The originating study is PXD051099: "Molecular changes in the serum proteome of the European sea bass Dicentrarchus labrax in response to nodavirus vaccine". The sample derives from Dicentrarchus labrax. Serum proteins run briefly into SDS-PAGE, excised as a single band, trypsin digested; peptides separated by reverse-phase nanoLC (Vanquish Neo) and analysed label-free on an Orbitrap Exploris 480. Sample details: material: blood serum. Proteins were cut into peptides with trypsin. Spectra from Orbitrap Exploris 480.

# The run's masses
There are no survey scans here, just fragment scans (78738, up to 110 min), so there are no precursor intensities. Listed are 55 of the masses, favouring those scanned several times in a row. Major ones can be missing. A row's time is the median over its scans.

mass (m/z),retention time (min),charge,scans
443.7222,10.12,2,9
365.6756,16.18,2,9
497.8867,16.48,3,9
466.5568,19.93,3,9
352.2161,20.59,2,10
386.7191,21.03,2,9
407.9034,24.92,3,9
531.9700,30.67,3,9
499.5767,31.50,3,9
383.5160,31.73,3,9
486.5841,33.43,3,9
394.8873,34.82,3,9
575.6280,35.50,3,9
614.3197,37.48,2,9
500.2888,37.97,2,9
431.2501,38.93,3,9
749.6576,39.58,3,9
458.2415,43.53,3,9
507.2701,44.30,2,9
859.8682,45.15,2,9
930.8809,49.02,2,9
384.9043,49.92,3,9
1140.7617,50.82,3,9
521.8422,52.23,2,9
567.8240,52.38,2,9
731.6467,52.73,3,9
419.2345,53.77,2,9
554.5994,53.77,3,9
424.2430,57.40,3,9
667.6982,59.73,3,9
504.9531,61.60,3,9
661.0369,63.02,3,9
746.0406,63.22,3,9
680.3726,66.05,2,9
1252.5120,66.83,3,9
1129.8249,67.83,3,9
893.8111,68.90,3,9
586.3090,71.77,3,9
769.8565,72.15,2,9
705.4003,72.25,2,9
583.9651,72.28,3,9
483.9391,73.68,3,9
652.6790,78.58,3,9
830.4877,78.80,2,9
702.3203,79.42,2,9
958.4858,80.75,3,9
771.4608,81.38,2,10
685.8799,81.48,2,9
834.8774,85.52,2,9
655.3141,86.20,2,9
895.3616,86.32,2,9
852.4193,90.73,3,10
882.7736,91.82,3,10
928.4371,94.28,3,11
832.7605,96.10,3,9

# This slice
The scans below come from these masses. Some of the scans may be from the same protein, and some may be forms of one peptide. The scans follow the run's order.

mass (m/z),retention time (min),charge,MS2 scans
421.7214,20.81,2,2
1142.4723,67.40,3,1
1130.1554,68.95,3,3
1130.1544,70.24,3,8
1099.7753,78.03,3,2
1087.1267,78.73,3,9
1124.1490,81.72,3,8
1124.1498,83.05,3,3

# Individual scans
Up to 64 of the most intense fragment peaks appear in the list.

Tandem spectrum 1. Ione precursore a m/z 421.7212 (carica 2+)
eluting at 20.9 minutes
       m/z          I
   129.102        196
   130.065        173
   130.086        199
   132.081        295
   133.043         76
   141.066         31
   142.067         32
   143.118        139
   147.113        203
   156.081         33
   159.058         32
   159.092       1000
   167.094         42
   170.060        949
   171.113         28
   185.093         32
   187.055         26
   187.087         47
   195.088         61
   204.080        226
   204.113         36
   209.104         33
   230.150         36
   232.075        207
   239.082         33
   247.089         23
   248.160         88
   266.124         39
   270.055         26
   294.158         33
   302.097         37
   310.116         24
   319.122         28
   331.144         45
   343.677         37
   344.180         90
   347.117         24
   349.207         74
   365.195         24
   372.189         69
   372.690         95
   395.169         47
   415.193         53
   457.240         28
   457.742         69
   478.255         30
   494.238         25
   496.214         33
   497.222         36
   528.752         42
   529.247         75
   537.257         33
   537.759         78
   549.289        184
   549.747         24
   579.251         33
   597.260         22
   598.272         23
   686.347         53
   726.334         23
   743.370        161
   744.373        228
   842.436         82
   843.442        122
Peptide matches:
#1 VGHAETTK	near certain
Labelled peaks:
129.102: a2
130.086: y1-NH3
147.113: y1
230.150: y2-H2O
248.160: y2
266.124: internal GHA
294.158: b3
343.677: y6^2
349.207: y3
365.195: b4
372.189: y7^2
395.169: internal GHAE
478.255: y4
494.238: b5
549.289: y5
686.347: y6
726.334: y7-NH3
743.370: y7
842.436: precursor

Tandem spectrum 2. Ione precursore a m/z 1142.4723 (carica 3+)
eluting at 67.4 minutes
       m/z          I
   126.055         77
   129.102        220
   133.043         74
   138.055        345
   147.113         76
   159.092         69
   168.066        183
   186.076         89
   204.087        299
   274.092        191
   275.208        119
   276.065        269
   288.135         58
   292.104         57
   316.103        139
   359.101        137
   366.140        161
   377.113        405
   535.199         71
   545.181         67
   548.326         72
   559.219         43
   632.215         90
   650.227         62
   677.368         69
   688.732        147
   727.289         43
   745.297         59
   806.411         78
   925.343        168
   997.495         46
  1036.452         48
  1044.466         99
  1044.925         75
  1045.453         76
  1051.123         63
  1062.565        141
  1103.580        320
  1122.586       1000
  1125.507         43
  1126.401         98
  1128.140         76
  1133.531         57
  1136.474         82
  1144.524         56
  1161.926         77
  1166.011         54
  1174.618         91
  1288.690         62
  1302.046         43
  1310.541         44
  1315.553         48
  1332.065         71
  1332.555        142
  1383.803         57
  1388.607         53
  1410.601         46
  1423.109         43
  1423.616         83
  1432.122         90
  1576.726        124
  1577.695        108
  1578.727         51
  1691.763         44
Peptide matches:
#1 C[Carbamidomethyl]DTWSINSMGADGTTVDC[Carbamidomethyl]QNAPTVEEC[Carbamidomethyl]LKK and a calcium ion in place of two protons (+37.947 Da), position not fixed by the fragments	very likely
Labelled peaks:
129.102: y1-H2O
133.043: a1
147.113: y1
159.092: W immonium
275.208: y2
276.065: b2
359.101: b3-H2O
377.113: b3
545.181: b4-H2O
548.326: y4
632.215: b5-H2O
650.227: b5
677.368: y5
745.297: b6-H2O
806.411: y6
1103.580: y9
1136.474: precursor-H2O^3
1166.011: y21^2
1174.618: y10
1332.065: y24^2
1388.607: y25^2
1423.109: y26-H2O^2
1423.616: y26-NH3^2
1432.122: y26^2
1691.763: y14

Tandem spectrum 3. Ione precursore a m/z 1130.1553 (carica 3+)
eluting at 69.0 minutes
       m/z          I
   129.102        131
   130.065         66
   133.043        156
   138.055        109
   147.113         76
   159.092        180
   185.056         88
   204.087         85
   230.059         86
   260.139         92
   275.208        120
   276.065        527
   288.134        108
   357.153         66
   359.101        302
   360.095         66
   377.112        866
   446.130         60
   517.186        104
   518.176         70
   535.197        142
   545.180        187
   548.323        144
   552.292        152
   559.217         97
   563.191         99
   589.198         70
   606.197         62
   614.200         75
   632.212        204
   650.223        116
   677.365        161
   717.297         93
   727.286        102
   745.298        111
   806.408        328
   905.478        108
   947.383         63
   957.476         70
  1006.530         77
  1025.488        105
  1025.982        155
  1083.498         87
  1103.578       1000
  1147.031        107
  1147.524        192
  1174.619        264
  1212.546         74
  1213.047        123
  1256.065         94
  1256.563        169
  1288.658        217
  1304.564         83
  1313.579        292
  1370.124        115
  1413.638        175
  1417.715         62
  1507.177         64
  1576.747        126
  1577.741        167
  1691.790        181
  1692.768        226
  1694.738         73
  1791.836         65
Relative to scan 2, the neutral mass is about 36.95 Da lighter. Recurring here: scan 2's b5, y1, y2, y4, y5, y6, y9 and y10. Moved by the same mass, divided by the ion's charge: scan 2's y21^2 to 1147.524, y24^2 to 1313.579, y25^2 to 1370.124, y26^2 to 1413.638.
Peptide matches:
#1 C[Carbamidomethyl]DTWSINSMGADGTTVDC[Carbamidomethyl]Q[Deamidated]NAPTVEEC[Carbamidomethyl]LKK	very likely
#2 C[Carbamidomethyl]DTWSINSMGADGTTVDC[Carbamidomethyl]QN[Deamidated]APTVEEC[Carbamidomethyl]LKK	long shot
These differ only in where the modification sits.
Labelled peaks for the first candidate:
129.102: y1-H2O
133.043: a1
147.113: y1
159.092: W immonium
260.139: internal TW-CO
275.208: y2
276.065: b2
288.134: internal TW
359.101: b3-H2O
377.112: b3
535.197: a4
545.180: b4-H2O
548.323: y4
552.292: y9^2
563.191: b4
632.212: b5-H2O
650.223: b5
677.365: y5
745.298: b6-H2O
806.408: y6
905.478: y7
1006.530: y8
1025.982: y18^2
1083.498: y19^2
1103.578: y9
1147.524: y21^2
1174.619: y10
1213.047: y22^2
1256.563: y23^2
1288.658: y11
1304.564: y24-H2O^2
1313.579: y24^2
1370.124: y25^2
1413.638: y26^2
1417.715: y12
1577.741: y13
1692.768: y14
1694.738: precursor^2
1791.836: y15

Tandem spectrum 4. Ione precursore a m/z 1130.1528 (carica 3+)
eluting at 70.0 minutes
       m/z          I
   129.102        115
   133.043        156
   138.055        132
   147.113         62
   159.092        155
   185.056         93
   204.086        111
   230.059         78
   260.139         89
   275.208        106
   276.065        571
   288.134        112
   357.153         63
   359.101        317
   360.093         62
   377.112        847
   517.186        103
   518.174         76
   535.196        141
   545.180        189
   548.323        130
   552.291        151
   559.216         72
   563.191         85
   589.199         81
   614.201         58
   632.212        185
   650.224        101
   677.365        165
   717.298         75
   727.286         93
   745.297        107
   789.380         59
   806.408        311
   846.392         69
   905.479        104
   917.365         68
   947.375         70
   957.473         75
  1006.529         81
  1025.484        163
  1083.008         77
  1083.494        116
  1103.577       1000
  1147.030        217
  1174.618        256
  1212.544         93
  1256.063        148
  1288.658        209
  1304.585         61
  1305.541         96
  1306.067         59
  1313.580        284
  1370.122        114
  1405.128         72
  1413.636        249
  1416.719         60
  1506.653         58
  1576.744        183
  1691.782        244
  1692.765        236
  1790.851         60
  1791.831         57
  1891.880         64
Same precursor as scan 3. A modification may sit on another residue here, which would move the fragments between the two sites. Recurring here: scan 3's y8, y9, y9^2, y10, y11, y24^2, y25^2 and y26^2.
Peptide matches:
#1 C[Carbamidomethyl]DTWSIN[Deamidated]SMGADGTTVDC[Carbamidomethyl]QNAPTVEEC[Carbamidomethyl]LKK	near certain
Labelled peaks:
129.102: y1-H2O
133.043: a1
147.113: y1
159.092: W immonium
260.139: internal TW-CO
275.208: y2
276.065: b2
288.134: internal TW
359.101: b3-H2O
377.112: b3
535.196: a4
545.180: b4-H2O
548.323: y4
552.291: y9^2
563.191: b4
632.212: b5-H2O
650.224: b5
677.365: y5
745.297: b6-H2O
789.380: y6-NH3
806.408: y6
846.392: y14^2
905.479: y7
1006.529: y8
1025.484: y18^2
1083.008: y19^2
1103.577: y9
1147.030: y21^2
1174.618: y10
1212.544: y22^2
1256.063: y23^2
1288.658: y11
1304.585: y24-H2O^2
1313.580: y24^2
1370.122: y25^2
1405.128: y26-NH3^2
1413.636: y26^2
1416.719: y12
1576.744: y13
1691.782: y14
1790.851: y15
1891.880: y16

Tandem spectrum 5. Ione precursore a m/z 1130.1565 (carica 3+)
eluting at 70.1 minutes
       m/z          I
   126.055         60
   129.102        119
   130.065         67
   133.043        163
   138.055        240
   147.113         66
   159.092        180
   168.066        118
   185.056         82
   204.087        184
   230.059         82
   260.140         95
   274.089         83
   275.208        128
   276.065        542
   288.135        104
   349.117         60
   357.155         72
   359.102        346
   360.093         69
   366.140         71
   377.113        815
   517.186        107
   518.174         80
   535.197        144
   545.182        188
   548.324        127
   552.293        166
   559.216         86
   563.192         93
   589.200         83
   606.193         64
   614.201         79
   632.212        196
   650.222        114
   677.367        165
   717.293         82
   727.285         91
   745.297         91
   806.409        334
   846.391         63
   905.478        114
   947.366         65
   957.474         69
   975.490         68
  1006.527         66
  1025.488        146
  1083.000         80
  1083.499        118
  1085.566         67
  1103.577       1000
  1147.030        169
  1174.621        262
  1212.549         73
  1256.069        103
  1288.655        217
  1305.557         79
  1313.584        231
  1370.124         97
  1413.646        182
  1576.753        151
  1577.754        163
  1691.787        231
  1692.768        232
Same precursor as scan 3. A modification may sit on another residue here, which would move the fragments between the two sites. The peaks in common include that scan's y8, y9, y9^2, y10, y11, y24^2, y25^2 and y26^2.
Peptide matches:
#1 C[Carbamidomethyl]DTWSIN[Deamidated]SMGADGTTVDC[Carbamidomethyl]QNAPTVEEC[Carbamidomethyl]LKK	very likely
Labelled peaks:
129.102: y1-H2O
133.043: a1
147.113: y1
159.092: W immonium
260.140: internal TW-CO
275.208: y2
276.065: b2
288.135: internal TW
349.117: a3
359.102: b3-H2O
377.113: b3
535.197: a4
545.182: b4-H2O
548.324: y4
552.293: y9^2
563.192: b4
632.212: b5-H2O
650.222: b5
677.367: y5
745.297: b6-H2O
806.409: y6
846.391: y14^2
905.478: y7
947.366: b8-H2O
1006.527: y8
1025.488: y18^2
1083.000: y19^2
1083.499: y19^2 M+1
1085.566: y9-H2O
1103.577: y9
1147.030: y21^2
1174.621: y10
1212.549: y22^2
1256.069: y23^2
1288.655: y11
1313.584: y24^2
1370.124: y25^2
1413.646: y26^2
1576.753: y13
1577.754: y13 M+1
1691.787: y14

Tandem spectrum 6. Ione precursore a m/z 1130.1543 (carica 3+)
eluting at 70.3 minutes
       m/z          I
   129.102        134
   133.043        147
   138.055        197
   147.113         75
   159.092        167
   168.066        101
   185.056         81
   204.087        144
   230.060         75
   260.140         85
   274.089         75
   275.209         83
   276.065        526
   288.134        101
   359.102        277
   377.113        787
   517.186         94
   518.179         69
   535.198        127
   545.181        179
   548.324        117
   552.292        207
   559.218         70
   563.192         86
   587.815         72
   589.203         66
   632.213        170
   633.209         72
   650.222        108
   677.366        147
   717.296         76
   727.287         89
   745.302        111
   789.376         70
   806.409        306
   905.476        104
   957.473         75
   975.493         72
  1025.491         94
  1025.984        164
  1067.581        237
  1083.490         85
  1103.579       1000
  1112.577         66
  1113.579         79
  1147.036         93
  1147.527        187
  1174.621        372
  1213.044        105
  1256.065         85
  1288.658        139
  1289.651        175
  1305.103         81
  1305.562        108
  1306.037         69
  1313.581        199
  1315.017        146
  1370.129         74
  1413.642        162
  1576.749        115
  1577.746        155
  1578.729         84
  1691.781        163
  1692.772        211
Same precursor as scan 3. A modification may sit on another residue here, which would move the fragments between the two sites. The peaks in common include that scan's y14, y18^2, y19^2, y21^2, y22^2, y24^2, y25^2 and y26^2.
Peptide matches:
#1 C[Carbamidomethyl]DTWSINSMGADGTTVDC[Carbamidomethyl]QN[Deamidated]APTVEEC[Carbamidomethyl]LKK	likely
#2 C[Carbamidomethyl]DTWSINSMGADGTTVDC[Carbamidomethyl]Q[Deamidated]NAPTVEEC[Carbamidomethyl]LKK	long shot
These differ only in where the modification sits.
Labelled peaks for the first candidate:
129.102: y1-H2O
133.043: a1
147.113: y1
159.092: W immonium
260.140: internal TW-CO
275.209: y2
276.065: b2
288.134: internal TW
359.102: b3-H2O
377.113: b3
535.198: a4
545.181: b4-H2O
548.324: y4
552.292: y9^2
563.192: b4
587.815: y10^2
632.213: b5-H2O
650.222: b5
677.366: y5
745.302: b6-H2O
789.376: y13^2
806.409: y6
905.476: y7
1025.984: y18^2
1083.490: y19^2
1103.579: y9
1147.527: y21^2
1174.621: y10
1213.044: y22^2
1289.651: y11
1313.581: y24^2
1370.129: y25^2
1413.642: y26^2
1577.746: y13
1692.772: y14

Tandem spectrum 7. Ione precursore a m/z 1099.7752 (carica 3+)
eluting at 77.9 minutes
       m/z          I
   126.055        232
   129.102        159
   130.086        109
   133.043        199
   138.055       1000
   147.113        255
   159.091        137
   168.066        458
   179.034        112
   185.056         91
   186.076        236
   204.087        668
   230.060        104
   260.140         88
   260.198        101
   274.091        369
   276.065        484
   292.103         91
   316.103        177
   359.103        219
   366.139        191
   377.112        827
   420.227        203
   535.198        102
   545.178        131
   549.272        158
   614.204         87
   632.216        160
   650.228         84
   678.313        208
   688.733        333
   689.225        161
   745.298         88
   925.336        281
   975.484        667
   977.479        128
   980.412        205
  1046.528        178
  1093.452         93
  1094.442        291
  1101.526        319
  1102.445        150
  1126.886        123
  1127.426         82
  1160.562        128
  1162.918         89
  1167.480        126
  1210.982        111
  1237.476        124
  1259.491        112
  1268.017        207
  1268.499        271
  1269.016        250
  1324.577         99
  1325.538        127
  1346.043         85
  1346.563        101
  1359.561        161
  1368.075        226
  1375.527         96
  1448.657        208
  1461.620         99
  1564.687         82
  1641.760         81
Compared with scan 2, this peptide measures about 128.09 Da lighter. Shared peaks include that scan's b2, b3, b5 and y1. Moved by the same mass: that scan's y4 to 420.227 (y3 here), y5 to 549.272 (y4 here), y6 to 678.313 (y5 here), y9 to 975.484 (y8 here), y10 to 1046.528 (y9 here).
Peptide matches:
#1 C[Carbamidomethyl]DTWSINSMGADGTTVDC[Carbamidomethyl]QNAPTVEEC[Carbamidomethyl]LK plus a calcium ion in place of two protons (+37.947 Da), site not determined	very likely
Labelled peaks:
129.102: y1-H2O
130.086: y1-NH3
133.043: a1
147.113: y1
159.091: W immonium
260.198: y2
276.065: b2
359.103: b3-H2O
377.112: b3
420.227: y3
545.178: b4-H2O
549.272: y4
632.216: b5-H2O
650.228: b5
678.313: y5
745.298: b6-H2O
975.484: y8
1046.528: y9
1093.452: y20-NH3^2
1160.562: y10
1167.480: y21^2
1210.982: y22^2
1259.491: y23-NH3^2
1268.017: y23^2
1324.577: y24^2
1359.561: y25-NH3^2
1368.075: y25^2
1448.657: y12

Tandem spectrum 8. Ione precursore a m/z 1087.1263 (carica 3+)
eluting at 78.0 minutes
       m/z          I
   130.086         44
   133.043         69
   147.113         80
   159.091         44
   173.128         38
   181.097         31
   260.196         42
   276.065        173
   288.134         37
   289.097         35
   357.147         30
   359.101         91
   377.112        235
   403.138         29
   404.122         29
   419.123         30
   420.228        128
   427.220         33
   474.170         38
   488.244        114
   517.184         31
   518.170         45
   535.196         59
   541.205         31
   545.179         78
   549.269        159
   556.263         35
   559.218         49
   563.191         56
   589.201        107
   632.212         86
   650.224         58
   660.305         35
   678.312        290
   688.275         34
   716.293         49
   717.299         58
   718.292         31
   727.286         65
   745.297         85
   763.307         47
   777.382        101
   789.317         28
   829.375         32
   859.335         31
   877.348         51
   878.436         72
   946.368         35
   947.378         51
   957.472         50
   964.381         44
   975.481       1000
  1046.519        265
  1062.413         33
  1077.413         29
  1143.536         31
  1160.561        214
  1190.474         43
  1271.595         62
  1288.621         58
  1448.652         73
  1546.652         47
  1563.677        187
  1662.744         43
Relative to scan 7, this peptide measures about 37.95 Da lighter. Shared peaks include scan 7's y2, y3, y4, y5, y8, y9, y10 and y12.
Peptide matches:
#1 C[Carbamidomethyl]DTWSINSMGADGTTVDC[Carbamidomethyl]QNAPTVEEC[Carbamidomethyl]LK	near certain
Labelled peaks:
130.086: y1-NH3
133.043: a1
147.113: y1
159.091: W immonium
260.196: y2
276.065: b2
288.134: internal TW
289.097: internal C[Carbamidomethyl]Q
359.101: b3-H2O
377.112: b3
403.138: internal C[Carbamidomethyl]QN
404.122: internal DC[Carbamidomethyl]Q
419.123: internal EEC[Carbamidomethyl]
420.228: y3
427.220: internal PTVE
488.244: y8^2
535.196: a4
545.179: b4-H2O
549.269: y4
556.263: internal PTVEE
563.191: b4
632.212: b5-H2O
650.224: b5
660.305: y5-H2O
678.312: y5
716.293: internal PTVEEC[Carbamidomethyl]
745.297: b6-H2O
763.307: b6
777.382: y6
859.335: b7-H2O
877.348: b7
878.436: y7
946.368: b8-H2O
957.472: y8-H2O
964.381: b8
975.481: y8
1046.519: y9
1077.413: b9-H2O
1143.536: y10-NH3
1160.561: y10
1271.595: y11-NH3
1288.621: y11
1448.652: y12
1546.652: y13-NH3
1563.677: y13
1662.744: y14

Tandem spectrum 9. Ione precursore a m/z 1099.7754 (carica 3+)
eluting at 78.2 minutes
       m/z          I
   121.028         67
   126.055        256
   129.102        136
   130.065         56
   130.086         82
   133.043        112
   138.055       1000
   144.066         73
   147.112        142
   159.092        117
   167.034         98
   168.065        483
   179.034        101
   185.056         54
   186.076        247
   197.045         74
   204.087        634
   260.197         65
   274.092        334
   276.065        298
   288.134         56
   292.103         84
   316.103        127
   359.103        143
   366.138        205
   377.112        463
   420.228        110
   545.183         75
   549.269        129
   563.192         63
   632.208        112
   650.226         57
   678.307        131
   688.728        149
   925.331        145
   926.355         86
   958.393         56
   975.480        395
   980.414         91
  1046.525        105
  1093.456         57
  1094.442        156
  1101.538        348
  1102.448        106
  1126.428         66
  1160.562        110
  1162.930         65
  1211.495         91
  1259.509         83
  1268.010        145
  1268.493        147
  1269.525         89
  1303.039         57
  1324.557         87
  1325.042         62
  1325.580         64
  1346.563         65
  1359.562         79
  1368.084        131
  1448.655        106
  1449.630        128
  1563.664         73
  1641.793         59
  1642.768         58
Same precursor as scan 7 and at about the same time. A modification may sit on another residue here, which would move the fragments between the two sites. Recurring here: scan 7's y5, y8, y9, y10, y12, y23^2, y24^2 and y25^2.
Peptide matches:
#1 C[Carbamidomethyl]DTWSINSMGADGTTVDC[Carbamidomethyl]QNAPTVEEC[Carbamidomethyl]LK with a calcium ion in place of two protons (+37.947 Da) (unlocalised)	very likely
Labelled peaks:
129.102: y1-H2O
130.086: y1-NH3
133.043: a1
147.112: y1
159.092: W immonium
260.197: y2
276.065: b2
359.103: b3-H2O
377.112: b3
420.228: y3
545.183: b4-H2O
549.269: y4
563.192: b4
632.208: b5-H2O
650.226: b5
678.307: y5
975.480: y8
980.414: y17^2
1046.525: y9
1160.562: y10
1259.509: y23-NH3^2
1268.010: y23^2
1324.557: y24^2
1359.562: y25-NH3^2
1368.084: y25^2
1448.655: y12

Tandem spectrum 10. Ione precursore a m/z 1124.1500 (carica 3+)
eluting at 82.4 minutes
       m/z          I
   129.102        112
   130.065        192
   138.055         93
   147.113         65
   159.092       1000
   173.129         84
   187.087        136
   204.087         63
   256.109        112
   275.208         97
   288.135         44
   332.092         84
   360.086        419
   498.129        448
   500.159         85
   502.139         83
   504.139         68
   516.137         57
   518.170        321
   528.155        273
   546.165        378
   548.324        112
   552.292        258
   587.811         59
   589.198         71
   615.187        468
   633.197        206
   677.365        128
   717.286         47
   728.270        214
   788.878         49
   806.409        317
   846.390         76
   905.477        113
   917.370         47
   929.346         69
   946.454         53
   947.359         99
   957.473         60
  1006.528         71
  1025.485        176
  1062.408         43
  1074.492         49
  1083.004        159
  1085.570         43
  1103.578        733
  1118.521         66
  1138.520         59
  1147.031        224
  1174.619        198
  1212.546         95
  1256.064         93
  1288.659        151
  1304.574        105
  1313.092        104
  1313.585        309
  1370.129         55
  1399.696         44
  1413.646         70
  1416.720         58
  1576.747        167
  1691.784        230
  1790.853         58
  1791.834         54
Against scan 4, this peptide measures about 18.01 Da lighter. Recurring here: scan 4's y14, y14^2, y15, y18^2, y19^2, y21^2, y22^2 and y23^2.
Peptide matches:
#1 C[Pyro-carbamidomethyl]DTWSINSMGADGTTVDC[Carbamidomethyl]QNAPTVEEC[Carbamidomethyl]LKK	likely
Labelled peaks:
129.102: y1-H2O
147.113: y1
159.092: W immonium
275.208: y2
288.135: internal TW
332.092: a3
360.086: b3
518.170: a4
528.155: b4-H2O
546.165: b4
548.324: y4
552.292: y9^2
587.811: y10^2
615.187: b5-H2O
633.197: b5
677.365: y5
728.270: b6-H2O
788.878: y13^2
806.409: y6
846.390: y14^2
905.477: y7
929.346: b8-H2O
946.454: y16^2
947.359: b8
1006.528: y8
1025.485: y18^2
1074.492: y19-NH3^2
1083.004: y19^2
1085.570: y9-H2O
1103.578: y9
1118.521: y20^2
1138.520: y21-NH3^2
1147.031: y21^2
1174.619: y10
1212.546: y22^2
1256.064: y23^2
1288.659: y11
1304.574: y24-NH3^2
1313.092: y24^2
1313.585: y24^2 M+1
1399.696: y12-NH3
1416.720: y12
1576.747: y13
1691.784: y14
1790.853: y15

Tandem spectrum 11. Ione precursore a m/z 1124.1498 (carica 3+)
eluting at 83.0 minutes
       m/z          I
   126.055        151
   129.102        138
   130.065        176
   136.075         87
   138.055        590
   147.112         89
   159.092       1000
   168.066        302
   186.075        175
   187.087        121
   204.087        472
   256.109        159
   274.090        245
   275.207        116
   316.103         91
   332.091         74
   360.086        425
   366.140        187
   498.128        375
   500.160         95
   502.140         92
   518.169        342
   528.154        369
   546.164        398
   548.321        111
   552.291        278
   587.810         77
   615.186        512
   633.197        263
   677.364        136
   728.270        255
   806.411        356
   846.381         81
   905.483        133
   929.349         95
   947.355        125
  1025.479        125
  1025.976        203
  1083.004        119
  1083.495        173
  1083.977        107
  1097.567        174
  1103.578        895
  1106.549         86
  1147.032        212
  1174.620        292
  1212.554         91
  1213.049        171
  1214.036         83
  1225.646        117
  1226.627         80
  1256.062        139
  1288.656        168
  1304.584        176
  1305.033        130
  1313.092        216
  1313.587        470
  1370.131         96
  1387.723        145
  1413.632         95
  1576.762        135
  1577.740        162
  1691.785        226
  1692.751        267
Peptide matches: unknown

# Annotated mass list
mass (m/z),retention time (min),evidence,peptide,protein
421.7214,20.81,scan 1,VGHAETTK,Serotransferrin (A0A8C4EEN9)
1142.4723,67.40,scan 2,C[Carbamidomethyl]DTWSINSMGADGTTVDC[Carbamidomethyl]QNAPTVEEC[Carbamidomethyl]LKK + a calcium ion in place of two protons (+37.947 Da) (site open),Serotransferrin (A0A8C4EEN9)
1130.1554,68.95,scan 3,C[Carbamidomethyl]DTWSINSMGADGTTVDC[Carbamidomethyl]Q[Deamidated]NAPTVEEC[Carbamidomethyl]LKK (site uncertain),Serotransferrin (A0A8C4EEN9)
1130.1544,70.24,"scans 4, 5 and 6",C[Carbamidomethyl]DTWSIN[Deamidated]SMGADGTTVDC[Carbamidomethyl]QNAPTVEEC[Carbamidomethyl]LKK,Serotransferrin (A0A8C4EEN9)
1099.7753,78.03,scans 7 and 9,C[Carbamidomethyl]DTWSINSMGADGTTVDC[Carbamidomethyl]QNAPTVEEC[Carbamidomethyl]LK with a calcium ion in place of two protons (+37.947 Da) (unlocalised),Serotransferrin (A0A8C4EEN9)
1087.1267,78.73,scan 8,C[Carbamidomethyl]DTWSINSMGADGTTVDC[Carbamidomethyl]QNAPTVEEC[Carbamidomethyl]LK,Serotransferrin (A0A8C4EEN9)
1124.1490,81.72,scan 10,C[Pyro-carbamidomethyl]DTWSINSMGADGTTVDC[Carbamidomethyl]QNAPTVEEC[Carbamidomethyl]LKK (uncertain),"Serotransferrin (A0A8C4EEN9), if the peptide is right"
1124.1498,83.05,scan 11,no label,-

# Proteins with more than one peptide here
- Scans 1, 2, 3, 4, 5, 6, 7, 8 and 9: 3 peptides of Serotransferrin (A0A8C4EEN9). These scans cover residues 346-383 of its 685 residues. Scan 10 may belong here too.